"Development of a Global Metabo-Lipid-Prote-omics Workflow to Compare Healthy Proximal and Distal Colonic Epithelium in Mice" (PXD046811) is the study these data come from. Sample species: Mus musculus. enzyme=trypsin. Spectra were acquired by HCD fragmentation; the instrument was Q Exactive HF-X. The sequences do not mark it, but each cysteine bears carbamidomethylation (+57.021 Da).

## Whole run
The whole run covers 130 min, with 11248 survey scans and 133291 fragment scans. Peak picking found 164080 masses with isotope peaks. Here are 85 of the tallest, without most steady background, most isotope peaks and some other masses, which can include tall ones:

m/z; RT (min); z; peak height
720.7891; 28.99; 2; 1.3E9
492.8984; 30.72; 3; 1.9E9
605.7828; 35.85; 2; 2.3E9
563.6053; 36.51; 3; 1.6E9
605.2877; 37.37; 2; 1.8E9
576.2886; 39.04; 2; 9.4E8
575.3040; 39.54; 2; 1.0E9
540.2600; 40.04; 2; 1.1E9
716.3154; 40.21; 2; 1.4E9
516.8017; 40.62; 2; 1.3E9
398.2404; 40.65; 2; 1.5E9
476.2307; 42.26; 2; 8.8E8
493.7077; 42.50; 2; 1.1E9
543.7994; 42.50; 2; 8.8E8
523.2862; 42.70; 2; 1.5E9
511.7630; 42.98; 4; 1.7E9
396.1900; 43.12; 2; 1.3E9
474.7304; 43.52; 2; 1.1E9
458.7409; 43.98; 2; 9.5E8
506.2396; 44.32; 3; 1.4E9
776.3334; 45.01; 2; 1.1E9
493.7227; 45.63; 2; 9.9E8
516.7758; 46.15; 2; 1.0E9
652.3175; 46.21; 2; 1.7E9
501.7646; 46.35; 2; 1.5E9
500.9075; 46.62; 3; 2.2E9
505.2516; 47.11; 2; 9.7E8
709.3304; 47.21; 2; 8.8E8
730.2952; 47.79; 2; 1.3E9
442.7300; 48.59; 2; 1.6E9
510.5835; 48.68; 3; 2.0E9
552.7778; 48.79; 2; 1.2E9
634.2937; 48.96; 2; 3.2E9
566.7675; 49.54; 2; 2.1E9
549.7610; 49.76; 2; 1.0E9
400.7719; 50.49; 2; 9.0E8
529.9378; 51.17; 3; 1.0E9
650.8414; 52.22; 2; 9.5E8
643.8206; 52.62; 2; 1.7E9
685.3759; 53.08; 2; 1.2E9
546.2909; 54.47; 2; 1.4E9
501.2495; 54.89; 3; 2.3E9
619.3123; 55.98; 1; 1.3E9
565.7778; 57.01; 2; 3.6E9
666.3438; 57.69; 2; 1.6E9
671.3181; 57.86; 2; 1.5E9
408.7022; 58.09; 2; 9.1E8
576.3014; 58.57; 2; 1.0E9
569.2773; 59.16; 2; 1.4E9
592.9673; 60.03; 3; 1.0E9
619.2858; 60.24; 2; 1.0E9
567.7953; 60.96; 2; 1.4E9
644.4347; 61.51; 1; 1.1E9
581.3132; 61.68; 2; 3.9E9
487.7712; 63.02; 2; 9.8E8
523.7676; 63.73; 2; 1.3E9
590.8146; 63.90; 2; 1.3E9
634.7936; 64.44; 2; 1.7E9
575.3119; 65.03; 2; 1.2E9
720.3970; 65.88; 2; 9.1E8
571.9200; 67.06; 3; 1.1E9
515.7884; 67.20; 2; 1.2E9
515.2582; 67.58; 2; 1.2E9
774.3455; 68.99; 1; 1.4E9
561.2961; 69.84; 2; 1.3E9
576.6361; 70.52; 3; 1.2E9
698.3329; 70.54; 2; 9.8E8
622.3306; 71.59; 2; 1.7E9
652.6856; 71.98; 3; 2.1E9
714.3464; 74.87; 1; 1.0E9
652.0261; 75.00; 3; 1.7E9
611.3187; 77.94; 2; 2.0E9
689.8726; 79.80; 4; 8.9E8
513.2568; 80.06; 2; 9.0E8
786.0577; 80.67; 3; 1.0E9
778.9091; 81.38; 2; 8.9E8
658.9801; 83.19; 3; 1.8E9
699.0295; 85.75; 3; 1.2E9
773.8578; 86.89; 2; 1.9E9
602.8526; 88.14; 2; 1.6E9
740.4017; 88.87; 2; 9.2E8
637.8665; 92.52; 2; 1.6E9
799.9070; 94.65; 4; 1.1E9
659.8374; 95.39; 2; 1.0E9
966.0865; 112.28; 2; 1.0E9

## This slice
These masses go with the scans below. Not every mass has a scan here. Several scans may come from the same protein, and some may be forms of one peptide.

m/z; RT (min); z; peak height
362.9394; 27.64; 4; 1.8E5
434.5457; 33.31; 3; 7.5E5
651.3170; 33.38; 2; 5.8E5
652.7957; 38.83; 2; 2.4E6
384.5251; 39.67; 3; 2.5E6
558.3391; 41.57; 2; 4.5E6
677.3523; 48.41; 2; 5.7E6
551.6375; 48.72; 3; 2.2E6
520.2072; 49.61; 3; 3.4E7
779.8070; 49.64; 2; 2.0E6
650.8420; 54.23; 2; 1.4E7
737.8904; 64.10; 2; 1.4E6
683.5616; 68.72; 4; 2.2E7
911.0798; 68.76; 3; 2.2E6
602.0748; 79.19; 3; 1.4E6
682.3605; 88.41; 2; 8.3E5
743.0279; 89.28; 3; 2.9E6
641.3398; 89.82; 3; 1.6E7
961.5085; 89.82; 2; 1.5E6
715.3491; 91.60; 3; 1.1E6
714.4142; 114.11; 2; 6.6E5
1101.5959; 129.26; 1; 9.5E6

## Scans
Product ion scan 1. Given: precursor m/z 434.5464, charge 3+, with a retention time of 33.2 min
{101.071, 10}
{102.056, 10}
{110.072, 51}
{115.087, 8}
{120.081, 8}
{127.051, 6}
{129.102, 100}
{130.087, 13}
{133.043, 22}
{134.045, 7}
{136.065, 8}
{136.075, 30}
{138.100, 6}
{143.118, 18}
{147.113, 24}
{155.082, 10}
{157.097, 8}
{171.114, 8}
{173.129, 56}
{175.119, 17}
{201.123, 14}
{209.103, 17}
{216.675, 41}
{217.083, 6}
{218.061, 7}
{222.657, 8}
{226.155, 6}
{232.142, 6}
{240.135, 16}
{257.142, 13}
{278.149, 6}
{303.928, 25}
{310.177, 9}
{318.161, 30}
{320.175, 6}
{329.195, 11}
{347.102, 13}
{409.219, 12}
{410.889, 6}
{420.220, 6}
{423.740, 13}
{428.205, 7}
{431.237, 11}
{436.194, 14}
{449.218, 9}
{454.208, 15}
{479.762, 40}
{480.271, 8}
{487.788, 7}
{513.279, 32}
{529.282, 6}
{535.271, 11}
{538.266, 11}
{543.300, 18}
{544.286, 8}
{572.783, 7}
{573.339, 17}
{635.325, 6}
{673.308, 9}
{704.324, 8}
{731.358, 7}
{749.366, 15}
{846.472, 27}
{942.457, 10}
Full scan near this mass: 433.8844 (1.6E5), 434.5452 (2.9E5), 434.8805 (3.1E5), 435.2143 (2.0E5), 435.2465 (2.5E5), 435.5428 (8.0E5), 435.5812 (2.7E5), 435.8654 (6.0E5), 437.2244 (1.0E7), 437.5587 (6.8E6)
Peptide call: HASASVGGPEAYR
Reliability: 0.99
Runners-up: none close
Source protein: Peptide chain release factor 1-like, mitochondrial (Mtrf1l, Q8BJU9)
Assigned peaks:
{101.071, 10} = n/a
{102.056, 10} = immonium E
{110.072, 51} = immonium H
{115.087, 8} = n/a
{120.081, 8} = n/a
{127.051, 6} = n/a
{129.102, 100} = n/a
{130.087, 13} = n/a
{133.043, 22} = n/a
{134.045, 7} = n/a
{136.065, 8} = n/a
{136.075, 30} = immonium Y
{138.100, 6} = n/a
{143.118, 18} = n/a
{147.113, 24} = n/a
{155.082, 10} = n/a
{157.097, 8} = n/a
{171.114, 8} = n/a
{173.129, 56} = n/a
{175.119, 17} = y1
{201.123, 14} = n/a
{209.103, 17} = b2
{216.675, 41} = n/a
{217.083, 6} = n/a
{218.061, 7} = n/a
{222.657, 8} = n/a
{226.155, 6} = n/a
{232.142, 6} = n/a
{240.135, 16} = n/a
{257.142, 13} = n/a
{278.149, 6} = n/a
{303.928, 25} = n/a
{310.177, 9} = n/a
{318.161, 30} = y5^2
{320.175, 6} = y2-H2O
{329.195, 11} = n/a
{347.102, 13} = n/a
{409.219, 12} = y3
{410.889, 6} = n/a
{420.220, 6} = n/a
{423.740, 13} = n/a
{428.205, 7} = n/a
{431.237, 11} = n/a
{436.194, 14} = b5-H2O
{449.218, 9} = n/a
{454.208, 15} = b5
{479.762, 40} = n/a
{480.271, 8} = n/a
{487.788, 7} = n/a
{513.279, 32} = n/a
{529.282, 6} = n/a
{535.271, 11} = b6-H2O
{538.266, 11} = y4
{543.300, 18} = n/a
{544.286, 8} = n/a
{572.783, 7} = n/a
{573.339, 17} = n/a
{635.325, 6} = y5
{673.308, 9} = n/a
{704.324, 8} = n/a
{731.358, 7} = y7-H2O
{749.366, 15} = y7
{846.472, 27} = n/a
{942.457, 10} = n/a

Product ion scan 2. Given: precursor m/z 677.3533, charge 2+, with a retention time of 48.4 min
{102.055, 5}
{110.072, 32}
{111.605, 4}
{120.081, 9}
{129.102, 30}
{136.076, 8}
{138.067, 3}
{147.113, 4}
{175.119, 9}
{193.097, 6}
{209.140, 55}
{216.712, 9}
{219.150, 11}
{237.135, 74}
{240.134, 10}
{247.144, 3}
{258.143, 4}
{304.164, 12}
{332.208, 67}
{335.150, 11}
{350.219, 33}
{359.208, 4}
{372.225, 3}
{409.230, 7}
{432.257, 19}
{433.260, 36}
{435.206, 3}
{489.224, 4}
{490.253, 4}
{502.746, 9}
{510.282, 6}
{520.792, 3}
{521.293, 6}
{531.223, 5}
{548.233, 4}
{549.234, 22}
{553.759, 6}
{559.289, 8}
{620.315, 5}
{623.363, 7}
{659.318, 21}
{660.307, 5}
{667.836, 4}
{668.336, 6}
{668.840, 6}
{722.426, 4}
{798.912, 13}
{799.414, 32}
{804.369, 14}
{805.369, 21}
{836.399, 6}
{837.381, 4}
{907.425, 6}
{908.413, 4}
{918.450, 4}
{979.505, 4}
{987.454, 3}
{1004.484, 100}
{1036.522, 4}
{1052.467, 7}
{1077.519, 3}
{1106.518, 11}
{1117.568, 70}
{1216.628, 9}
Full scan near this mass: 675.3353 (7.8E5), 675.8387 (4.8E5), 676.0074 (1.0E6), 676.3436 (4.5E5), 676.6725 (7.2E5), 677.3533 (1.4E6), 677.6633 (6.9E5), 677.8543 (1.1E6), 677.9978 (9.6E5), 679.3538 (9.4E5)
Peptide call: HVLPASETACLR
Reliability: 0.98
Runners-up: none close
Source protein: Protein canopy homolog 4 (Cnpy4, Q8BQ47)
Assigned peaks:
{102.055, 5} = immonium E
{110.072, 32} = immonium H
{111.605, 4} = n/a
{120.081, 9} = n/a
{129.102, 30} = n/a
{136.076, 8} = n/a
{138.067, 3} = n/a
{147.113, 4} = n/a
{175.119, 9} = y1
{193.097, 6} = n/a
{209.140, 55} = a2
{216.712, 9} = n/a
{219.150, 11} = n/a
{237.135, 74} = b2
{240.134, 10} = n/a
{247.144, 3} = n/a
{258.143, 4} = n/a
{304.164, 12} = n/a
{332.208, 67} = b3-H2O
{335.150, 11} = n/a
{350.219, 33} = b3
{359.208, 4} = n/a
{372.225, 3} = n/a
{409.230, 7} = n/a
{432.257, 19} = n/a
{433.260, 36} = n/a
{435.206, 3} = n/a
{489.224, 4} = n/a
{490.253, 4} = n/a
{502.746, 9} = y9^2
{510.282, 6} = n/a
{520.792, 3} = n/a
{521.293, 6} = n/a
{531.223, 5} = n/a
{548.233, 4} = n/a
{549.234, 22} = n/a
{553.759, 6} = n/a
{559.289, 8} = y10^2
{620.315, 5} = y5
{623.363, 7} = n/a
{659.318, 21} = n/a
{660.307, 5} = n/a
{667.836, 4} = n/a
{668.336, 6} = n/a
{668.840, 6} = parent-NH3^2
{722.426, 4} = n/a
{798.912, 13} = n/a
{799.414, 32} = n/a
{804.369, 14} = n/a
{805.369, 21} = n/a
{836.399, 6} = y7
{837.381, 4} = n/a
{907.425, 6} = y8
{908.413, 4} = n/a
{918.450, 4} = n/a
{979.505, 4} = n/a
{987.454, 3} = y9-NH3
{1004.484, 100} = y9
{1036.522, 4} = n/a
{1052.467, 7} = n/a
{1077.519, 3} = n/a
{1106.518, 11} = n/a
{1117.568, 70} = y10
{1216.628, 9} = y11

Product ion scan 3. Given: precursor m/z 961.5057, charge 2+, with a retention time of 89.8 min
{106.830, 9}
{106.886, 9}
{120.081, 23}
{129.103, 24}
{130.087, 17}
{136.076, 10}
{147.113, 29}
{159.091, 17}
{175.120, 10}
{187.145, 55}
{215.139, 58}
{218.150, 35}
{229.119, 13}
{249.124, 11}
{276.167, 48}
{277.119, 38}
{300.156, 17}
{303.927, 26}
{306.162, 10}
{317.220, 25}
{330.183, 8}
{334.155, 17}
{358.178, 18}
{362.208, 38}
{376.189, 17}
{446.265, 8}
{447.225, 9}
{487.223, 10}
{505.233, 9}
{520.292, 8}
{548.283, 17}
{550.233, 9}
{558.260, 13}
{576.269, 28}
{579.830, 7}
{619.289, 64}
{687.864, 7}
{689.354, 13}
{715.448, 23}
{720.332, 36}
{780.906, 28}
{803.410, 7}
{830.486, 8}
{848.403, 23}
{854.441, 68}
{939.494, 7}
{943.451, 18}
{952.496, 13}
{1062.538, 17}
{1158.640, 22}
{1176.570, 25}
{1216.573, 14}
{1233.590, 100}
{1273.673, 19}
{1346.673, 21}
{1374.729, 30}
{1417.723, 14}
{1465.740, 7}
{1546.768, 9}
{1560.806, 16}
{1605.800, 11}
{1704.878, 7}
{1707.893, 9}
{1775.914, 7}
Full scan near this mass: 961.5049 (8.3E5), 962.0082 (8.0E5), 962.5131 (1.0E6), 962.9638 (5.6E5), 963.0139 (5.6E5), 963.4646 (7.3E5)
Peptide call: TIFWTDSQLDRIEVAK
Reliability: 0.99
Runners-up: none close
Source protein: Nidogen-1 (Nid1, P10493)
Assigned peaks:
{106.830, 9} = n/a
{106.886, 9} = n/a
{120.081, 23} = immonium F
{129.103, 24} = y1-H2O
{130.087, 17} = y1-NH3
{136.076, 10} = n/a
{147.113, 29} = y1
{159.091, 17} = immonium W
{175.120, 10} = n/a
{187.145, 55} = a2
{215.139, 58} = b2
{218.150, 35} = y2
{229.119, 13} = internal-LD
{249.124, 11} = n/a
{276.167, 48} = n/a
{277.119, 38} = n/a
{300.156, 17} = internal-EVA
{303.927, 26} = n/a
{306.162, 10} = internal-FW-CO
{317.220, 25} = y3
{330.183, 8} = n/a
{334.155, 17} = internal-FW
{358.178, 18} = n/a
{362.208, 38} = b3
{376.189, 17} = n/a
{446.265, 8} = y4
{447.225, 9} = n/a
{487.223, 10} = n/a
{505.233, 9} = n/a
{520.292, 8} = a4
{548.283, 17} = b4
{550.233, 9} = internal-FWTD
{558.260, 13} = n/a
{576.269, 28} = n/a
{579.830, 7} = y10^2
{619.289, 64} = n/a
{687.864, 7} = y12^2
{689.354, 13} = n/a
{715.448, 23} = y6
{720.332, 36} = n/a
{780.906, 28} = y13^2
{803.410, 7} = b13^2
{830.486, 8} = y7
{848.403, 23} = n/a
{854.441, 68} = y14^2
{939.494, 7} = n/a
{943.451, 18} = n/a
{952.496, 13} = parent-H2O^2
{1062.538, 17} = n/a
{1158.640, 22} = y10
{1176.570, 25} = n/a
{1216.573, 14} = n/a
{1233.590, 100} = n/a
{1273.673, 19} = y11
{1346.673, 21} = n/a
{1374.729, 30} = y12
{1417.723, 14} = n/a
{1465.740, 7} = n/a
{1546.768, 9} = n/a
{1560.806, 16} = y13
{1605.800, 11} = b13
{1704.878, 7} = b14
{1707.893, 9} = y14
{1775.914, 7} = b15

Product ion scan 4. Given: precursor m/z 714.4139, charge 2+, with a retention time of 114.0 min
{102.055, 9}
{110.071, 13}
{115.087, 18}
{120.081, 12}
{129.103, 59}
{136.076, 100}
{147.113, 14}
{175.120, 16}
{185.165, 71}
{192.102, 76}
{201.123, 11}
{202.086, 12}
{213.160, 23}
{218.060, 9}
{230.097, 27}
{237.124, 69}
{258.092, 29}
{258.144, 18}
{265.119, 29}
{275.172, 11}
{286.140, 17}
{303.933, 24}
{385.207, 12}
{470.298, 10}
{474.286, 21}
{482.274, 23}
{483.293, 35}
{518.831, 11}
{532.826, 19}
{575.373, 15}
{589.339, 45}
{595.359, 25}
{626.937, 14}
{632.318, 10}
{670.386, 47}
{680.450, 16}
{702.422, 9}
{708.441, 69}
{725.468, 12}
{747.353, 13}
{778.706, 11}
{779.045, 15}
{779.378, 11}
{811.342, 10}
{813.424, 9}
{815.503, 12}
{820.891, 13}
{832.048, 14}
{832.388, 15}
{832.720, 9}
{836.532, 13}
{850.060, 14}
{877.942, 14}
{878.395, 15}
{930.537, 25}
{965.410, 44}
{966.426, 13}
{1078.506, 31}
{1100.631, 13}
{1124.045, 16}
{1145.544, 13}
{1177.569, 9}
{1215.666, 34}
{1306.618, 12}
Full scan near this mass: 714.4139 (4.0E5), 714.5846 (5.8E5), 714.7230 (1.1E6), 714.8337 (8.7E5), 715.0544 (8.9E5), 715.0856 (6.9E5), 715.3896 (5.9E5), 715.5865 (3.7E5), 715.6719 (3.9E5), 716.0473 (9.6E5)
Peptide call: VIDGLDLLPTMLK
Reliability: 0.99
Runners-up: none close
Source protein: N-acetylgalactosamine-6-sulfatase (Galns, Q571E4)
Assigned peaks:
{102.055, 9} = n/a
{110.071, 13} = n/a
{115.087, 18} = n/a
{120.081, 12} = n/a
{129.103, 59} = y1-H2O
{136.076, 100} = n/a
{147.113, 14} = y1
{175.120, 16} = n/a
{185.165, 71} = a2
{192.102, 76} = n/a
{201.123, 11} = n/a
{202.086, 12} = n/a
{213.160, 23} = b2
{218.060, 9} = n/a
{230.097, 27} = n/a
{237.124, 69} = n/a
{258.092, 29} = n/a
{258.144, 18} = n/a
{265.119, 29} = n/a
{275.172, 11} = n/a
{286.140, 17} = n/a
{303.933, 24} = n/a
{385.207, 12} = b4
{470.298, 10} = n/a
{474.286, 21} = n/a
{482.274, 23} = n/a
{483.293, 35} = n/a
{518.831, 11} = n/a
{532.826, 19} = n/a
{575.373, 15} = n/a
{589.339, 45} = y5
{595.359, 25} = n/a
{626.937, 14} = n/a
{632.318, 10} = n/a
{670.386, 47} = n/a
{680.450, 16} = n/a
{702.422, 9} = y6
{708.441, 69} = n/a
{725.468, 12} = n/a
{747.353, 13} = n/a
{778.706, 11} = n/a
{779.045, 15} = n/a
{779.378, 11} = n/a
{811.342, 10} = n/a
{813.424, 9} = n/a
{815.503, 12} = y7
{820.891, 13} = n/a
{832.048, 14} = n/a
{832.388, 15} = n/a
{832.720, 9} = n/a
{836.532, 13} = n/a
{850.060, 14} = n/a
{877.942, 14} = n/a
{878.395, 15} = n/a
{930.537, 25} = y8
{965.410, 44} = n/a
{966.426, 13} = n/a
{1078.506, 31} = n/a
{1100.631, 13} = y10
{1124.045, 16} = n/a
{1145.544, 13} = n/a
{1177.569, 9} = n/a
{1215.666, 34} = y11
{1306.618, 12} = n/a
Probable co-eluting peptide: RLPDLIKEVLSMDDEIQK/3 at m/z 714.72, with y2 275.172, b4 482.274, b5 595.359, b6 708.441, y6 747.353, b7 836.532, y7 878.395, y9 1078.506, y11 1306.618

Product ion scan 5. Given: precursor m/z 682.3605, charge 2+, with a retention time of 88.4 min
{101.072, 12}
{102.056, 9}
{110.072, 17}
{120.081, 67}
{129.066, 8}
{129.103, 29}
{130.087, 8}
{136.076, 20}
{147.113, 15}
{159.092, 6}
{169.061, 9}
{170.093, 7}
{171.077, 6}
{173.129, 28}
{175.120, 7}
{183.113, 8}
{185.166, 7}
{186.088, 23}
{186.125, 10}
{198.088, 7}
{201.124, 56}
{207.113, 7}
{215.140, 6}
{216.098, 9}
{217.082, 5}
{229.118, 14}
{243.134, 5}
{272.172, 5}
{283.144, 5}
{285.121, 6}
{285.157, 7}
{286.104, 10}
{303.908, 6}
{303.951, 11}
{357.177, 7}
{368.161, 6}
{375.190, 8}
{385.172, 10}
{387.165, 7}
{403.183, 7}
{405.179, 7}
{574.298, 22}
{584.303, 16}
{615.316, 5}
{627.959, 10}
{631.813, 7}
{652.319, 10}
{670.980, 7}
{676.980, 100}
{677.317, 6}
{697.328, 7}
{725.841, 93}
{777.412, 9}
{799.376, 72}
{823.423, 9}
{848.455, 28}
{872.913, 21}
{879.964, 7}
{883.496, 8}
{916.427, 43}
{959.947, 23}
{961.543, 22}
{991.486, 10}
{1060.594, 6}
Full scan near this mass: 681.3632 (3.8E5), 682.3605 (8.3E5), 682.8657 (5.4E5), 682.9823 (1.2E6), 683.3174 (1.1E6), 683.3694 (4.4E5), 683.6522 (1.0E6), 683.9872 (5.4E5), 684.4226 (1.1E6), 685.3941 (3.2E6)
Peptide call: TN(deam)SVIAMDLAISK
Reliability: 0.85
Runners-up: none close
Source protein: Nidogen-1 (Nid1, P10493)
Assigned peaks:
{101.072, 12} = n/a
{102.056, 9} = n/a
{110.072, 17} = n/a
{120.081, 67} = n/a
{129.066, 8} = n/a
{129.103, 29} = y1-H2O
{130.087, 8} = y1-NH3
{136.076, 20} = n/a
{147.113, 15} = y1
{159.092, 6} = n/a
{169.061, 9} = n/a
{170.093, 7} = n/a
{171.077, 6} = n/a
{173.129, 28} = n/a
{175.120, 7} = n/a
{183.113, 8} = n/a
{185.166, 7} = n/a
{186.088, 23} = n/a
{186.125, 10} = n/a
{198.088, 7} = n/a
{201.124, 56} = n/a
{207.113, 7} = n/a
{215.140, 6} = n/a
{216.098, 9} = n/a
{217.082, 5} = b2
{229.118, 14} = n/a
{243.134, 5} = n/a
{272.172, 5} = n/a
{283.144, 5} = n/a
{285.121, 6} = n/a
{285.157, 7} = n/a
{286.104, 10} = b3-H2O
{303.908, 6} = n/a
{303.951, 11} = n/a
{357.177, 7} = n/a
{368.161, 6} = n/a
{375.190, 8} = a4
{385.172, 10} = b4-H2O
{387.165, 7} = n/a
{403.183, 7} = b4
{405.179, 7} = n/a
{574.298, 22} = n/a
{584.303, 16} = n/a
{615.316, 5} = n/a
{627.959, 10} = n/a
{631.813, 7} = n/a
{652.319, 10} = n/a
{670.980, 7} = n/a
{676.980, 100} = n/a
{677.317, 6} = n/a
{697.328, 7} = n/a
{725.841, 93} = n/a
{777.412, 9} = y7
{799.376, 72} = n/a
{823.423, 9} = n/a
{848.455, 28} = y8
{872.913, 21} = n/a
{879.964, 7} = n/a
{883.496, 8} = n/a
{916.427, 43} = n/a
{959.947, 23} = n/a
{961.543, 22} = y9
{991.486, 10} = n/a
{1060.594, 6} = n/a

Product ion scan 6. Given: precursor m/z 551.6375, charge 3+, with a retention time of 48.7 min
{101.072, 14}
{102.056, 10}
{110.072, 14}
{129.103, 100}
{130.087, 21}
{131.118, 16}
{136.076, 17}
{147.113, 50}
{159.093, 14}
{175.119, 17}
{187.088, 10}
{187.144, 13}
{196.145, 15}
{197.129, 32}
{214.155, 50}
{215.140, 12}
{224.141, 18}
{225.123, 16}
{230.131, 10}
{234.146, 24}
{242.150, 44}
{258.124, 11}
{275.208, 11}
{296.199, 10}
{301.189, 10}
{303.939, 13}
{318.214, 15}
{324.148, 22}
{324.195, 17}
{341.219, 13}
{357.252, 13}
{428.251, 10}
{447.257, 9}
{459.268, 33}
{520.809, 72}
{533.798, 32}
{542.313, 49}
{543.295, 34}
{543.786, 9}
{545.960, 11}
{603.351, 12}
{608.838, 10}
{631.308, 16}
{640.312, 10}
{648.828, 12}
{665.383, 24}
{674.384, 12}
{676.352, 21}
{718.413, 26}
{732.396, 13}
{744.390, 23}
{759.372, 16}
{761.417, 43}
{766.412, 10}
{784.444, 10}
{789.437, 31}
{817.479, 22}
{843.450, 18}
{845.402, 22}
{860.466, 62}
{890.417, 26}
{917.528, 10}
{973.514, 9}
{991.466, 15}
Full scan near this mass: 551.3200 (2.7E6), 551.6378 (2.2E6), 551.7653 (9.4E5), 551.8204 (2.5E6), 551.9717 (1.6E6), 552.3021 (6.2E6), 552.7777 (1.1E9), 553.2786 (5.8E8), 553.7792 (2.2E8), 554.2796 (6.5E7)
Peptide call: WHLGHRPQFHPLK
Reliability: 0.90
Runners-up: none close
Source protein: N-acetylgalactosamine-6-sulfatase (Galns, Q571E4)
Assigned peaks:
{101.072, 14} = immonium Q
{102.056, 10} = n/a
{110.072, 14} = immonium H
{129.103, 100} = y1-H2O
{130.087, 21} = y1-NH3
{131.118, 16} = n/a
{136.076, 17} = n/a
{147.113, 50} = y1
{159.093, 14} = immonium W
{175.119, 17} = n/a
{187.088, 10} = n/a
{187.144, 13} = n/a
{196.145, 15} = n/a
{197.129, 32} = n/a
{214.155, 50} = n/a
{215.140, 12} = n/a
{224.141, 18} = n/a
{225.123, 16} = n/a
{230.131, 10} = n/a
{234.146, 24} = n/a
{242.150, 44} = n/a
{258.124, 11} = n/a
{275.208, 11} = n/a
{296.199, 10} = n/a
{301.189, 10} = n/a
{303.939, 13} = n/a
{318.214, 15} = n/a
{324.148, 22} = b2
{324.195, 17} = n/a
{341.219, 13} = n/a
{357.252, 13} = y3
{428.251, 10} = n/a
{447.257, 9} = n/a
{459.268, 33} = n/a
{520.809, 72} = n/a
{533.798, 32} = n/a
{542.313, 49} = n/a
{543.295, 34} = n/a
{543.786, 9} = n/a
{545.960, 11} = parent-NH3^3
{603.351, 12} = n/a
{608.838, 10} = y10^2
{631.308, 16} = b5
{640.312, 10} = b10-NH3^2
{648.828, 12} = b10^2
{665.383, 24} = y11^2
{674.384, 12} = n/a
{676.352, 21} = n/a
{718.413, 26} = n/a
{732.396, 13} = n/a
{744.390, 23} = n/a
{759.372, 16} = n/a
{761.417, 43} = n/a
{766.412, 10} = n/a
{784.444, 10} = n/a
{789.437, 31} = n/a
{817.479, 22} = n/a
{843.450, 18} = n/a
{845.402, 22} = n/a
{860.466, 62} = n/a
{890.417, 26} = n/a
{917.528, 10} = n/a
{973.514, 9} = n/a
{991.466, 15} = n/a

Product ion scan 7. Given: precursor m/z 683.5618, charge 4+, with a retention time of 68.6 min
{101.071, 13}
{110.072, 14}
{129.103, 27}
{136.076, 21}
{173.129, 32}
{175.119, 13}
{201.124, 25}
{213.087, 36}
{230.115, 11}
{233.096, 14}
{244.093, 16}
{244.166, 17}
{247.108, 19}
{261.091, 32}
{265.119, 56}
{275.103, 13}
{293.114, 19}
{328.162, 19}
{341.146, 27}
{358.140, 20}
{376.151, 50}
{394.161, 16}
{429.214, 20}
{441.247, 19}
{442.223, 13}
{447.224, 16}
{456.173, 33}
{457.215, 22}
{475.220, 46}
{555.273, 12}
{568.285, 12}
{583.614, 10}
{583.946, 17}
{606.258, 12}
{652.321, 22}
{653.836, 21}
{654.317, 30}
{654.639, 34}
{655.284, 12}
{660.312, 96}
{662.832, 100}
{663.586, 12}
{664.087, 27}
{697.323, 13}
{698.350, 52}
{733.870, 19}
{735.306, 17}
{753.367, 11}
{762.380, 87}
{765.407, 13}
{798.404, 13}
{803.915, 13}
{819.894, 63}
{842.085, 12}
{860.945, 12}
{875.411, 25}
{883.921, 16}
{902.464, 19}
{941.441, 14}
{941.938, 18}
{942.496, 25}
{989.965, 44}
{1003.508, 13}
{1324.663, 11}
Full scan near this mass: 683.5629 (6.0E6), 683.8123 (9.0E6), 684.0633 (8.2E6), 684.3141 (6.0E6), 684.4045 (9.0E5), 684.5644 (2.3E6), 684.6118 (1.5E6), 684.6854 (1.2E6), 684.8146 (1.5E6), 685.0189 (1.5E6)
Peptide call: EYTVMEPDQDGAAPSHTHIYQWR
Reliability: 0.99
Runners-up: none close
Source protein: Nidogen-1 (Nid1, P10493)
Assigned peaks:
{101.071, 13} = immonium Q
{110.072, 14} = immonium H
{129.103, 27} = n/a
{136.076, 21} = immonium Y
{173.129, 32} = internal-TV-CO
{175.119, 13} = y1
{201.124, 25} = internal-TV
{213.087, 36} = internal-PD
{230.115, 11} = n/a
{233.096, 14} = internal-ME-CO
{244.093, 16} = internal-DQ
{244.166, 17} = n/a
{247.108, 19} = n/a
{261.091, 32} = internal-ME
{265.119, 56} = a2
{275.103, 13} = b2-H2O
{293.114, 19} = b2
{328.162, 19} = n/a
{341.146, 27} = internal-PDQ
{358.140, 20} = n/a
{376.151, 50} = b3-H2O
{394.161, 16} = b3
{429.214, 20} = n/a
{441.247, 19} = n/a
{442.223, 13} = y10^3
{447.224, 16} = n/a
{456.173, 33} = internal-PDQD
{457.215, 22} = internal-VMEP
{475.220, 46} = b4-H2O
{555.273, 12} = n/a
{568.285, 12} = n/a
{583.614, 10} = n/a
{583.946, 17} = n/a
{606.258, 12} = b5-H2O
{652.321, 22} = y4
{653.836, 21} = n/a
{654.317, 30} = y10-NH3^2
{654.639, 34} = n/a
{655.284, 12} = n/a
{660.312, 96} = y17^3
{662.832, 100} = y10^2
{663.586, 12} = n/a
{664.087, 27} = n/a
{697.323, 13} = n/a
{698.350, 52} = y11^2
{733.870, 19} = y12^2
{735.306, 17} = b6-H2O
{753.367, 11} = n/a
{762.380, 87} = y13^2
{765.407, 13} = y5
{798.404, 13} = n/a
{803.915, 13} = n/a
{819.894, 63} = y14^2
{842.085, 12} = n/a
{860.945, 12} = n/a
{875.411, 25} = y15-NH3^2
{883.921, 16} = y15^2
{902.464, 19} = y6
{941.441, 14} = y16^2
{941.938, 18} = y16^2 isotope
{942.496, 25} = n/a
{989.965, 44} = y17^2
{1003.508, 13} = y7
{1324.663, 11} = y10

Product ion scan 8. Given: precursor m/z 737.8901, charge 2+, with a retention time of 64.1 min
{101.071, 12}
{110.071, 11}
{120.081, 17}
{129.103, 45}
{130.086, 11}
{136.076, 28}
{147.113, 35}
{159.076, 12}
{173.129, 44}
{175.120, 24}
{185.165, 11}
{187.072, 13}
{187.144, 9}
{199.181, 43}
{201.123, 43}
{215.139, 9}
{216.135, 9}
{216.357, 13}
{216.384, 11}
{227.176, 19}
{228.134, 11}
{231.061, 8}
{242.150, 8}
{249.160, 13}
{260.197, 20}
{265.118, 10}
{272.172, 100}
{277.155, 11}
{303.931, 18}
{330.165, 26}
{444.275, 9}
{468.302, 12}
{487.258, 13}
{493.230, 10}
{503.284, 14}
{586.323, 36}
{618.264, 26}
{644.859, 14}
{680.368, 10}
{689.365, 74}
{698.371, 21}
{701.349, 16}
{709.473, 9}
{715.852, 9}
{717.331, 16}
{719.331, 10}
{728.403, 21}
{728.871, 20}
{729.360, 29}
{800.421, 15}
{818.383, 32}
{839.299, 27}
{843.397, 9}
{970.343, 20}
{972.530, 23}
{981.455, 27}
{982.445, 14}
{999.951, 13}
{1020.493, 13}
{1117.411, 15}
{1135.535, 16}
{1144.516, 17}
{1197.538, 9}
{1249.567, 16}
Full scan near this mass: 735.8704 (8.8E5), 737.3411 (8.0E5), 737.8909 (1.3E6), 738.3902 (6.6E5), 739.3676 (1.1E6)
Peptide call: DATSKDQLINELK
Reliability: 0.90
Runners-up: none close
Source protein: Golgin subfamily A member 3 (Golga3, P55937)
Assigned peaks:
{101.071, 12} = immonium Q
{110.071, 11} = n/a
{120.081, 17} = n/a
{129.103, 45} = y1-H2O
{130.086, 11} = y1-NH3
{136.076, 28} = n/a
{147.113, 35} = y1
{159.076, 12} = a2
{173.129, 44} = n/a
{175.120, 24} = n/a
{185.165, 11} = n/a
{187.072, 13} = b2
{187.144, 9} = n/a
{199.181, 43} = n/a
{201.123, 43} = n/a
{215.139, 9} = n/a
{216.135, 9} = n/a
{216.357, 13} = n/a
{216.384, 11} = n/a
{227.176, 19} = n/a
{228.134, 11} = n/a
{231.061, 8} = n/a
{242.150, 8} = n/a
{249.160, 13} = n/a
{260.197, 20} = y2
{265.118, 10} = n/a
{272.172, 100} = n/a
{277.155, 11} = n/a
{303.931, 18} = n/a
{330.165, 26} = n/a
{444.275, 9} = n/a
{468.302, 12} = n/a
{487.258, 13} = n/a
{493.230, 10} = n/a
{503.284, 14} = y4
{586.323, 36} = n/a
{618.264, 26} = b6
{644.859, 14} = y11^2
{680.368, 10} = y12^2
{689.365, 74} = n/a
{698.371, 21} = n/a
{701.349, 16} = n/a
{709.473, 9} = n/a
{715.852, 9} = n/a
{717.331, 16} = n/a
{719.331, 10} = n/a
{728.403, 21} = n/a
{728.871, 20} = n/a
{729.360, 29} = n/a
{800.421, 15} = n/a
{818.383, 32} = n/a
{839.299, 27} = n/a
{843.397, 9} = n/a
{970.343, 20} = n/a
{972.530, 23} = y8
{981.455, 27} = n/a
{982.445, 14} = n/a
{999.951, 13} = n/a
{1020.493, 13} = n/a
{1117.411, 15} = n/a
{1135.535, 16} = n/a
{1144.516, 17} = n/a
{1197.538, 9} = n/a
{1249.567, 16} = n/a

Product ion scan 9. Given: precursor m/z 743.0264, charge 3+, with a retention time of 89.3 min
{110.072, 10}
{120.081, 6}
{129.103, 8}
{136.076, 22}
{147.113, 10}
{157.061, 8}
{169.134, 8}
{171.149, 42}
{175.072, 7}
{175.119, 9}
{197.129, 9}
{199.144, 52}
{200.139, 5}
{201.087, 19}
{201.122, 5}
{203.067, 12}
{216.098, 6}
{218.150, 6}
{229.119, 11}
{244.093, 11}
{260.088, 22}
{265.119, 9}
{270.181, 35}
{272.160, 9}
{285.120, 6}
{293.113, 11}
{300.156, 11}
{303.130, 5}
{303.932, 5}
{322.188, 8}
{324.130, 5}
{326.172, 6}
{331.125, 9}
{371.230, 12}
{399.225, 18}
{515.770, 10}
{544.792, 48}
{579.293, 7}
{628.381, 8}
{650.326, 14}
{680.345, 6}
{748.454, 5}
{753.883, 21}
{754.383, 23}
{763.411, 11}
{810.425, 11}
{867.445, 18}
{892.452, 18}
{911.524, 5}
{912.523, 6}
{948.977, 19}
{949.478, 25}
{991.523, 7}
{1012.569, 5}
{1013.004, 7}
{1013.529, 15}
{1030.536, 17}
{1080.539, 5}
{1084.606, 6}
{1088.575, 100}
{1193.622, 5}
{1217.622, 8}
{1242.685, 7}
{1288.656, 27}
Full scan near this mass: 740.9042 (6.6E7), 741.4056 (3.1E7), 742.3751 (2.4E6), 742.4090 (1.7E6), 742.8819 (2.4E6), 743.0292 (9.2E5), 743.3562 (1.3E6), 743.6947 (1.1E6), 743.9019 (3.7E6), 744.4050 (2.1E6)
Peptide call: SN(deam)GAYNIFANDRESIENLAK
Reliability: 0.95
Runners-up: none close
Source protein: Nidogen-1 (Nid1, P10493)
Assigned peaks:
{110.072, 10} = n/a
{120.081, 6} = immonium F
{129.103, 8} = y1-H2O
{136.076, 22} = immonium Y
{147.113, 10} = y1
{157.061, 8} = n/a
{169.134, 8} = n/a
{171.149, 42} = n/a
{175.072, 7} = a2
{175.119, 9} = n/a
{197.129, 9} = n/a
{199.144, 52} = n/a
{200.139, 5} = y2-H2O
{201.087, 19} = n/a
{201.122, 5} = y2-NH3
{203.067, 12} = b2
{216.098, 6} = n/a
{218.150, 6} = y2
{229.119, 11} = n/a
{244.093, 11} = internal-N(deam)GA
{260.088, 22} = b3
{265.119, 9} = n/a
{270.181, 35} = n/a
{272.160, 9} = n/a
{285.120, 6} = n/a
{293.113, 11} = n/a
{300.156, 11} = n/a
{303.130, 5} = a4
{303.932, 5} = n/a
{322.188, 8} = n/a
{324.130, 5} = n/a
{326.172, 6} = n/a
{331.125, 9} = b4
{371.230, 12} = n/a
{399.225, 18} = n/a
{515.770, 10} = n/a
{544.792, 48} = n/a
{579.293, 7} = y10-NH3^2
{628.381, 8} = n/a
{650.326, 14} = n/a
{680.345, 6} = y12^2
{748.454, 5} = n/a
{753.883, 21} = y13^2
{754.383, 23} = y13^2 isotope
{763.411, 11} = n/a
{810.425, 11} = y14^2
{867.445, 18} = y15^2
{892.452, 18} = n/a
{911.524, 5} = n/a
{912.523, 6} = n/a
{948.977, 19} = y16^2
{949.478, 25} = y16^2 isotope
{991.523, 7} = n/a
{1012.569, 5} = n/a
{1013.004, 7} = y18^2
{1013.529, 15} = n/a
{1030.536, 17} = n/a
{1080.539, 5} = n/a
{1084.606, 6} = n/a
{1088.575, 100} = n/a
{1193.622, 5} = n/a
{1217.622, 8} = n/a
{1242.685, 7} = n/a
{1288.656, 27} = y11

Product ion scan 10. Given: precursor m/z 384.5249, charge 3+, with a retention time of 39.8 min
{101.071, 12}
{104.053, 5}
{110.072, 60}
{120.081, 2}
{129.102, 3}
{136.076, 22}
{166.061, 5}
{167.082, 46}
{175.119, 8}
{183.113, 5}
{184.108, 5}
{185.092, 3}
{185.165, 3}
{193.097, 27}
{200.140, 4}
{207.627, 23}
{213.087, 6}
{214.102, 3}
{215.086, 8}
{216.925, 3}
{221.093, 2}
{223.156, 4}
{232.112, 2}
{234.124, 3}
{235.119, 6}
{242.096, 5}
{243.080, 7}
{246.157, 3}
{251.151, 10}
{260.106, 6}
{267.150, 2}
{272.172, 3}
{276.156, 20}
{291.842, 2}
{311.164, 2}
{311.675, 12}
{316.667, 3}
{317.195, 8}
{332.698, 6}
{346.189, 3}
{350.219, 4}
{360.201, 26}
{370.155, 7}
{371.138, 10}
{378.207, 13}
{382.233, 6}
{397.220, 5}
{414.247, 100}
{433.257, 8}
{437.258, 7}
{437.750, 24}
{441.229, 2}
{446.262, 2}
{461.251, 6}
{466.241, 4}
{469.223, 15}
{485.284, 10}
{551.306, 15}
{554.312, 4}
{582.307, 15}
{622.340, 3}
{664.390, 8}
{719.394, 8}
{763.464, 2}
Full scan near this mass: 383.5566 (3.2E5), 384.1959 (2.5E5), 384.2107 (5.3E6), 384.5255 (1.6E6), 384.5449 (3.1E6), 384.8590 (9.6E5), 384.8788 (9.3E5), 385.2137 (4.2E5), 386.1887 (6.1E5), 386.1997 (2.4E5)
Peptide call: GYPDPHNVPR
Reliability: 0.99
Runners-up: none close
Source protein: Nidogen-1 (Nid1, P10493)
Assigned peaks:
{101.071, 12} = n/a
{104.053, 5} = n/a
{110.072, 60} = immonium H
{120.081, 2} = n/a
{129.102, 3} = n/a
{136.076, 22} = immonium Y
{166.061, 5} = n/a
{167.082, 46} = n/a
{175.119, 8} = y1
{183.113, 5} = n/a
{184.108, 5} = n/a
{185.092, 3} = n/a
{185.165, 3} = n/a
{193.097, 27} = a2
{200.140, 4} = n/a
{207.627, 23} = n/a
{213.087, 6} = n/a
{214.102, 3} = n/a
{215.086, 8} = n/a
{216.925, 3} = n/a
{221.093, 2} = b2
{223.156, 4} = n/a
{232.112, 2} = n/a
{234.124, 3} = n/a
{235.119, 6} = n/a
{242.096, 5} = n/a
{243.080, 7} = n/a
{246.157, 3} = n/a
{251.151, 10} = n/a
{260.106, 6} = n/a
{267.150, 2} = n/a
{272.172, 3} = y2
{276.156, 20} = n/a
{291.842, 2} = n/a
{311.164, 2} = y8^3
{311.675, 12} = y5^2
{316.667, 3} = n/a
{317.195, 8} = n/a
{332.698, 6} = n/a
{346.189, 3} = n/a
{350.219, 4} = n/a
{360.201, 26} = y6^2
{370.155, 7} = n/a
{371.138, 10} = n/a
{378.207, 13} = n/a
{382.233, 6} = n/a
{397.220, 5} = n/a
{414.247, 100} = n/a
{433.257, 8} = n/a
{437.258, 7} = n/a
{437.750, 24} = n/a
{441.229, 2} = n/a
{446.262, 2} = n/a
{461.251, 6} = n/a
{466.241, 4} = y8^2
{469.223, 15} = n/a
{485.284, 10} = y4
{551.306, 15} = n/a
{554.312, 4} = n/a
{582.307, 15} = n/a
{622.340, 3} = y5
{664.390, 8} = n/a
{719.394, 8} = y6
{763.464, 2} = n/a
Probable co-eluting peptide: QMQVLHPAAR/3 at m/z 384.21, with y2 246.157, b2 260.106, y3 317.195, y4 414.247, y5 551.306, y6 664.390

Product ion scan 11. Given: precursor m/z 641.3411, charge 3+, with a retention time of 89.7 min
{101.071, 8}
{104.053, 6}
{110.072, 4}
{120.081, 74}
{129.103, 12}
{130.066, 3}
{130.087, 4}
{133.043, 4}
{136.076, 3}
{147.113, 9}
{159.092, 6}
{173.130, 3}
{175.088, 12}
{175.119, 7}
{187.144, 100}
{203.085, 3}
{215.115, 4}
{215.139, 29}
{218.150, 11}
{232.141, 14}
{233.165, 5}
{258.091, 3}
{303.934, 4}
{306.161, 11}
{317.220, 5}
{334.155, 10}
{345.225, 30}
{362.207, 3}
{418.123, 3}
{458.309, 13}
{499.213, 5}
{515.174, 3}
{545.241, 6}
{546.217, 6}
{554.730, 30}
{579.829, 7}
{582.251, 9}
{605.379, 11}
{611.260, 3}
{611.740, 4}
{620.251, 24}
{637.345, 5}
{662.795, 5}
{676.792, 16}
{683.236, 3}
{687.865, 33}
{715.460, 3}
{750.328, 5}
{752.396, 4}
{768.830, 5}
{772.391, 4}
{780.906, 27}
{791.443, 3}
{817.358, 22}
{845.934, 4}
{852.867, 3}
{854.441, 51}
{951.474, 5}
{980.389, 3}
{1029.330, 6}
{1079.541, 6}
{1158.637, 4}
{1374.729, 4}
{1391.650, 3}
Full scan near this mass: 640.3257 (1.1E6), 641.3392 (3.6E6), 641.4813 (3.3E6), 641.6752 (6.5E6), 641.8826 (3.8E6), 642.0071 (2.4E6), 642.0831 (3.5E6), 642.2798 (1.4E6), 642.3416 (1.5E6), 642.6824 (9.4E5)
Same neutral mass as scan 3, in a different charge state and at about the same time. Shared peaks include that scan's y1, y2, y3, y10^2, y12, y12^2, y13^2 and y14^2.
Peptide call: TIFWTDSQLDRIEVAK
Reliability: 0.99
Runners-up: none close
Source protein: Nidogen-1 (Nid1, P10493)
Assigned peaks:
{101.071, 8} = immonium Q
{104.053, 6} = n/a
{110.072, 4} = n/a
{120.081, 74} = immonium F
{129.103, 12} = y1-H2O
{130.066, 3} = n/a
{130.087, 4} = y1-NH3
{133.043, 4} = n/a
{136.076, 3} = n/a
{147.113, 9} = y1
{159.092, 6} = immonium W
{173.130, 3} = n/a
{175.088, 12} = n/a
{175.119, 7} = n/a
{187.144, 100} = a2
{203.085, 3} = n/a
{215.115, 4} = n/a
{215.139, 29} = b2
{218.150, 11} = y2
{232.141, 14} = n/a
{233.165, 5} = n/a
{258.091, 3} = n/a
{303.934, 4} = n/a
{306.161, 11} = internal-FW-CO
{317.220, 5} = y3
{334.155, 10} = internal-FW
{345.225, 30} = n/a
{362.207, 3} = b3
{418.123, 3} = n/a
{458.309, 13} = n/a
{499.213, 5} = n/a
{515.174, 3} = n/a
{545.241, 6} = n/a
{546.217, 6} = n/a
{554.730, 30} = n/a
{579.829, 7} = y10^2
{582.251, 9} = n/a
{605.379, 11} = n/a
{611.260, 3} = n/a
{611.740, 4} = n/a
{620.251, 24} = n/a
{637.345, 5} = y11^2
{662.795, 5} = n/a
{676.792, 16} = n/a
{683.236, 3} = n/a
{687.865, 33} = y12^2
{715.460, 3} = n/a
{750.328, 5} = n/a
{752.396, 4} = n/a
{768.830, 5} = n/a
{772.391, 4} = y13-NH3^2
{780.906, 27} = y13^2
{791.443, 3} = n/a
{817.358, 22} = n/a
{845.934, 4} = y14-NH3^2
{852.867, 3} = n/a
{854.441, 51} = y14^2
{951.474, 5} = n/a
{980.389, 3} = n/a
{1029.330, 6} = n/a
{1079.541, 6} = n/a
{1158.637, 4} = n/a
{1374.729, 4} = y12
{1391.650, 3} = n/a

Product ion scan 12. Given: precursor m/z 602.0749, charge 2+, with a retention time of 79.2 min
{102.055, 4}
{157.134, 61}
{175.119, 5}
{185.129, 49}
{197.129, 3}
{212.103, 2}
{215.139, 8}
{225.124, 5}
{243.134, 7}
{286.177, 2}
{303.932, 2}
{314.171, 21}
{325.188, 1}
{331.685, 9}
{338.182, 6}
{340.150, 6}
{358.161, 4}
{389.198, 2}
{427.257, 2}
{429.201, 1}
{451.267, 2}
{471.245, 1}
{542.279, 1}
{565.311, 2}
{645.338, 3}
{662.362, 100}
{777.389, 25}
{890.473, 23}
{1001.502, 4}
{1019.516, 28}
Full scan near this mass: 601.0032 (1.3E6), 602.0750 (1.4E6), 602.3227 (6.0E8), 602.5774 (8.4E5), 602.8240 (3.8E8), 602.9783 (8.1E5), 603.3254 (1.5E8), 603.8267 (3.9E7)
Peptide call: unassigned
Part of the spectrum fits: ALELDPNLYR/2 at m/z 602.32, with y1 175.119, b2 185.129, b3 314.171, y2 338.182, b4 427.257, y3 451.267, b5 542.279, y4 565.311, y5 662.362, y6 777.389, y7 890.473, y8 1019.516

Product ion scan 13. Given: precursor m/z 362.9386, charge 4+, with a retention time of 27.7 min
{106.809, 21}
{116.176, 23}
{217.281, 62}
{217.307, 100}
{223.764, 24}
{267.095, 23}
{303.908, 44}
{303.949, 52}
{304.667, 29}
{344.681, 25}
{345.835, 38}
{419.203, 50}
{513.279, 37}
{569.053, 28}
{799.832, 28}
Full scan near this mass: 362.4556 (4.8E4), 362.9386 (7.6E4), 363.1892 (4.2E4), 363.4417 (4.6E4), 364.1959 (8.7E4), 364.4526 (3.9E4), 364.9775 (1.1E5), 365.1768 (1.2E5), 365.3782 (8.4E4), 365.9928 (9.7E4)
Peptide call: LRQDVNDYNRR
Reliability: 0.90
Runners-up: none close
Source protein: E3 ubiquitin-protein ligase RNF170 (Rnf170, Q8CBG9)
Assigned peaks:
{106.809, 21} = n/a
{116.176, 23} = n/a
{217.281, 62} = n/a
{217.307, 100} = n/a
{223.764, 24} = n/a
{267.095, 23} = n/a
{303.908, 44} = n/a
{303.949, 52} = n/a
{304.667, 29} = y4^2
{344.681, 25} = n/a
{345.835, 38} = n/a
{419.203, 50} = y6^2
{513.279, 37} = b4
{569.053, 28} = n/a
{799.832, 28} = n/a

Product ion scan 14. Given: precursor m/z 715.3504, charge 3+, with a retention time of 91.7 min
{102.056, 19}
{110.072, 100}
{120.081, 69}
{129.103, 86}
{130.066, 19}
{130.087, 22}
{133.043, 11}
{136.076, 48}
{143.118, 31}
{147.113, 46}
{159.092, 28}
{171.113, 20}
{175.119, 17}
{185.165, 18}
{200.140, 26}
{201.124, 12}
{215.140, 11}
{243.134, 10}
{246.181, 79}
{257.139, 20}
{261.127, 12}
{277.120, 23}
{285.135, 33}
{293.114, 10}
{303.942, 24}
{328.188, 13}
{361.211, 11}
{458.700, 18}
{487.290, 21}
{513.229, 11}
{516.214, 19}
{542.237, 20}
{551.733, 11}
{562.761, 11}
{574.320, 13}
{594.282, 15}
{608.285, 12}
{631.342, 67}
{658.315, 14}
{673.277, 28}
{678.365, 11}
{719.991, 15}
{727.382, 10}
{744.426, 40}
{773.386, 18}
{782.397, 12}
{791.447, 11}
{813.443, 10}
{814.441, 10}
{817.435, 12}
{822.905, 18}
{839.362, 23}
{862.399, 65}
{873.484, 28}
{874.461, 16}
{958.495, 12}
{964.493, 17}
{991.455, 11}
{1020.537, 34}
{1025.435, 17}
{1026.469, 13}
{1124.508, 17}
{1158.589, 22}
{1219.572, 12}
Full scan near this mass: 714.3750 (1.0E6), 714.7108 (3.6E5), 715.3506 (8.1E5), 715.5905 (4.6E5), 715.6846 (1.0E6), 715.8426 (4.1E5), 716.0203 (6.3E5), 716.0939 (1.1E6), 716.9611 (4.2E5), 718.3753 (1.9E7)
Peptide call: SSN(deam)AGHQGVWVFEIGSPATAK
Reliability: 0.70
Runners-up: SSNAGHQ(deam)GVWVFEIGSPATAK, probability 0.10
Too few site-determining ions to place the modification firmly.
Source protein: Nidogen-1 (Nid1, P10493), if the peptide is right
Assigned peaks, taking the likeliest candidate:
{102.056, 19} = immonium E
{110.072, 100} = immonium H
{120.081, 69} = immonium F
{129.103, 86} = y1-H2O
{130.066, 19} = n/a
{130.087, 22} = y1-NH3
{133.043, 11} = n/a
{136.076, 48} = n/a
{143.118, 31} = n/a
{147.113, 46} = y1
{159.092, 28} = immonium W
{171.113, 20} = n/a
{175.119, 17} = n/a
{185.165, 18} = n/a
{200.140, 26} = y2-H2O
{201.124, 12} = y2-NH3
{215.140, 11} = n/a
{243.134, 10} = n/a
{246.181, 79} = n/a
{257.139, 20} = n/a
{261.127, 12} = n/a
{277.120, 23} = n/a
{285.135, 33} = n/a
{293.114, 10} = n/a
{303.942, 24} = n/a
{328.188, 13} = n/a
{361.211, 11} = n/a
{458.700, 18} = n/a
{487.290, 21} = y5
{513.229, 11} = b10^2
{516.214, 19} = n/a
{542.237, 20} = n/a
{551.733, 11} = n/a
{562.761, 11} = b11^2
{574.320, 13} = y6
{594.282, 15} = n/a
{608.285, 12} = n/a
{631.342, 67} = y7
{658.315, 14} = n/a
{673.277, 28} = n/a
{678.365, 11} = n/a
{719.991, 15} = n/a
{727.382, 10} = n/a
{744.426, 40} = y8
{773.386, 18} = n/a
{782.397, 12} = n/a
{791.447, 11} = n/a
{813.443, 10} = n/a
{814.441, 10} = n/a
{817.435, 12} = n/a
{822.905, 18} = n/a
{839.362, 23} = b9
{862.399, 65} = n/a
{873.484, 28} = n/a
{874.461, 16} = n/a
{958.495, 12} = n/a
{964.493, 17} = n/a
{991.455, 11} = n/a
{1020.537, 34} = y10
{1025.435, 17} = b10
{1026.469, 13} = n/a
{1124.508, 17} = b11
{1158.589, 22} = n/a
{1219.572, 12} = n/a

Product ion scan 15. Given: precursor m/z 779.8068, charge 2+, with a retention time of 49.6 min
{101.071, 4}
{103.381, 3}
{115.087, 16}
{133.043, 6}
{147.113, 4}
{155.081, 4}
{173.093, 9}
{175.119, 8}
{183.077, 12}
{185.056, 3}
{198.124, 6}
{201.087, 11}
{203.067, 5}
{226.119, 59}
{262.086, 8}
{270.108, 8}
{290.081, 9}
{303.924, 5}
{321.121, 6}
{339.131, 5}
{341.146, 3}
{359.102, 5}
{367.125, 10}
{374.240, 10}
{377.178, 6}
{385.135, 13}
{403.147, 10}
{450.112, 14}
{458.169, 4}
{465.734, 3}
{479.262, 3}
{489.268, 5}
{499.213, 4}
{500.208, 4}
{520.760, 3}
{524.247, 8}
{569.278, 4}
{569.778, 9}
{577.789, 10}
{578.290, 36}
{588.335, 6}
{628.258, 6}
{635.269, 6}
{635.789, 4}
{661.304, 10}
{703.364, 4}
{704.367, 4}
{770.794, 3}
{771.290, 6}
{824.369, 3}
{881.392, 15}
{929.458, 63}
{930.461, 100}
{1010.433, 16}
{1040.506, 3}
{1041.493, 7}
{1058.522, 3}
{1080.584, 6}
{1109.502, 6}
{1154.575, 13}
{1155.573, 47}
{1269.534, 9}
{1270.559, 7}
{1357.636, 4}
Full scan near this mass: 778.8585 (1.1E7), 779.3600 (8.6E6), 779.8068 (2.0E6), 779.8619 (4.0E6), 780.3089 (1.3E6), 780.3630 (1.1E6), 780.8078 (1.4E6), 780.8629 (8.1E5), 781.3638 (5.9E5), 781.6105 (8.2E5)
Peptide call: CECVEGYHFSDR
Reliability: 0.99
Runners-up: none close
Source protein: Nidogen-1 (Nid1, P10493)
Assigned peaks:
{101.071, 4} = n/a
{103.381, 3} = n/a
{115.087, 16} = n/a
{133.043, 6} = a1
{147.113, 4} = n/a
{155.081, 4} = n/a
{173.093, 9} = n/a
{175.119, 8} = y1
{183.077, 12} = n/a
{185.056, 3} = n/a
{198.124, 6} = n/a
{201.087, 11} = n/a
{203.067, 5} = n/a
{226.119, 59} = n/a
{262.086, 8} = a2
{270.108, 8} = n/a
{290.081, 9} = b2
{303.924, 5} = n/a
{321.121, 6} = n/a
{339.131, 5} = n/a
{341.146, 3} = n/a
{359.102, 5} = n/a
{367.125, 10} = n/a
{374.240, 10} = n/a
{377.178, 6} = y3
{385.135, 13} = n/a
{403.147, 10} = n/a
{450.112, 14} = b3
{458.169, 4} = n/a
{465.734, 3} = n/a
{479.262, 3} = n/a
{489.268, 5} = n/a
{499.213, 4} = n/a
{500.208, 4} = n/a
{520.760, 3} = n/a
{524.247, 8} = y4
{569.278, 4} = n/a
{569.778, 9} = n/a
{577.789, 10} = n/a
{578.290, 36} = n/a
{588.335, 6} = n/a
{628.258, 6} = n/a
{635.269, 6} = y10^2
{635.789, 4} = n/a
{661.304, 10} = y5
{703.364, 4} = n/a
{704.367, 4} = n/a
{770.794, 3} = parent-H2O^2
{771.290, 6} = parent-NH3^2
{824.369, 3} = y6
{881.392, 15} = y7
{929.458, 63} = n/a
{930.461, 100} = n/a
{1010.433, 16} = y8
{1040.506, 3} = n/a
{1041.493, 7} = n/a
{1058.522, 3} = n/a
{1080.584, 6} = n/a
{1109.502, 6} = y9
{1154.575, 13} = n/a
{1155.573, 47} = n/a
{1269.534, 9} = y10
{1270.559, 7} = n/a
{1357.636, 4} = n/a

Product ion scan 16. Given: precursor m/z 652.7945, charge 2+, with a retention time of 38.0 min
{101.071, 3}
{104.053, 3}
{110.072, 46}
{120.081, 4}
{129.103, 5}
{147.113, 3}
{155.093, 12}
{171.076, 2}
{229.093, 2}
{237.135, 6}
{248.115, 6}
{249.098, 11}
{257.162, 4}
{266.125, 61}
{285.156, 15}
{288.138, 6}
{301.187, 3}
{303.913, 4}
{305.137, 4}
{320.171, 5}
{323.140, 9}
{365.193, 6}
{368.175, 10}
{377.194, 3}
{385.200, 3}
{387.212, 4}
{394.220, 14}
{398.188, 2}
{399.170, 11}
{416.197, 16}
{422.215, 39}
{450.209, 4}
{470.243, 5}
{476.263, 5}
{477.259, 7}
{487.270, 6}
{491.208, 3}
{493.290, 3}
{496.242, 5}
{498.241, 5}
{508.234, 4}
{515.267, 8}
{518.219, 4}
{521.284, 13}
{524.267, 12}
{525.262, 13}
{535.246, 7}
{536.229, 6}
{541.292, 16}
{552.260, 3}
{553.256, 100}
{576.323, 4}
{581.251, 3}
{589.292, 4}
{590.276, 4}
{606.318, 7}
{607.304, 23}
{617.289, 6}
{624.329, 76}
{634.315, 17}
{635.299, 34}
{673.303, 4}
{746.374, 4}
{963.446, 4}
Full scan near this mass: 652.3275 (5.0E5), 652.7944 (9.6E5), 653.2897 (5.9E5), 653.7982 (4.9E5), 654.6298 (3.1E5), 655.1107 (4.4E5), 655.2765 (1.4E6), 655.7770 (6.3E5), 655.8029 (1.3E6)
Peptide call: unidentified

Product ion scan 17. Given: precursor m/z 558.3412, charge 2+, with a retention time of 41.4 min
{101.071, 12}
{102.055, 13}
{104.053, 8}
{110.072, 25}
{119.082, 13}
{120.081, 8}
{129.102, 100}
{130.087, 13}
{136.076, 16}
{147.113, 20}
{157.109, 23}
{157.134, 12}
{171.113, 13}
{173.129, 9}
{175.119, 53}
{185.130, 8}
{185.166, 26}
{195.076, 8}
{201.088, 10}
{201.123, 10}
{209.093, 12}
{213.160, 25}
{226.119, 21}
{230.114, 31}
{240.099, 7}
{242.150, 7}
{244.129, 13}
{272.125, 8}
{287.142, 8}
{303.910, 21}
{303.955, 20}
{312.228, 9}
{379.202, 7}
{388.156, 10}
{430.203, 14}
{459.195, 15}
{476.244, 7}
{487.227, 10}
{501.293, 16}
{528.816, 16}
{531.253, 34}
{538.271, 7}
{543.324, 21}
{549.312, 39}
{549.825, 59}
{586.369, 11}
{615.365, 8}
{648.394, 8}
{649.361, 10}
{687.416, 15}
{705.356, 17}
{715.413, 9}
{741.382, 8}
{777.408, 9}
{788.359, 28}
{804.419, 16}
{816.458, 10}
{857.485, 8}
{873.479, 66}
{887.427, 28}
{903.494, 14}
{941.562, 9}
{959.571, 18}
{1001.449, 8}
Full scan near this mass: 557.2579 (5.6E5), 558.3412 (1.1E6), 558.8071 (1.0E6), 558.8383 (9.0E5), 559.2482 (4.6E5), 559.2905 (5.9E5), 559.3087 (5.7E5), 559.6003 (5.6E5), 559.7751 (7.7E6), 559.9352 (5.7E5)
Peptide call: no reliable match
Part of the spectrum fits: VLVVTQGSNAK/2 at m/z 558.33, with y1 147.113, b2 213.160, b3 312.228, y5 476.244, y7 705.356, y8 804.419, y9 903.494

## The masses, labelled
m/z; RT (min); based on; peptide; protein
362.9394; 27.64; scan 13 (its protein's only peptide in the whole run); LRQDVNDYNRR; Rnf170 (rests on one peptide)
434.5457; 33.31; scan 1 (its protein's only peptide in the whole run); HASASVGGPEAYR; Mtrf1l (rests on one peptide)
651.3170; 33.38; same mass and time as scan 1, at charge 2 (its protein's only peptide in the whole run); HASASVGGPEAYR; Mtrf1l (rests on one peptide)
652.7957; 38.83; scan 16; not assigned; -
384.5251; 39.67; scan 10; GYPDPHNVPR; Nid1
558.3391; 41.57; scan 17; not assigned; -
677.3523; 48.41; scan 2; HVLPASETACLR; Cnpy4
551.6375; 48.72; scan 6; WHLGHRPQFHPLK; Galns
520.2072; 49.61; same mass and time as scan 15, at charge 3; CECVEGYHFSDR; Nid1
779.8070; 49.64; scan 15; CECVEGYHFSDR; Nid1
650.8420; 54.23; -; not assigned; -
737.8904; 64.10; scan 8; DATSKDQLINELK; Golga3
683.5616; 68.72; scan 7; EYTVMEPDQDGAAPSHTHIYQWR; Nid1
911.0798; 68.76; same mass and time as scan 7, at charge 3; EYTVMEPDQDGAAPSHTHIYQWR; Nid1
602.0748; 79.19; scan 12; not assigned; -
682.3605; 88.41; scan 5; TN(deam)SVIAMDLAISK; Nid1
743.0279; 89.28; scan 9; SN(deam)GAYNIFANDRESIENLAK; Nid1
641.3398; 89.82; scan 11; TIFWTDSQLDRIEVAK; Nid1
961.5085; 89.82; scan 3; TIFWTDSQLDRIEVAK; Nid1
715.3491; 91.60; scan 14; SSN(deam)AGHQGVWVFEIGSPATAK (uncertain); Nid1, if the peptide is right
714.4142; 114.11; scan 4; VIDGLDLLPTMLK; Galns
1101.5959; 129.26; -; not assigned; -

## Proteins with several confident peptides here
- Scans 3, 5, 7, 9, 10, 11 and 15: 6 peptides of Nidogen-1 (Nid1, P10493). These scans cover residues 232-251, 319-328, 586-608, 734-745, 1032-1047 and 1168-1180 of its 1245 residues. Scan 14 may belong here too.
- Scans 4 and 6: 2 peptides of N-acetylgalactosamine-6-sulfatase (Galns, Q571E4). These scans cover residues 138-150 and 360-372 of its 520 residues.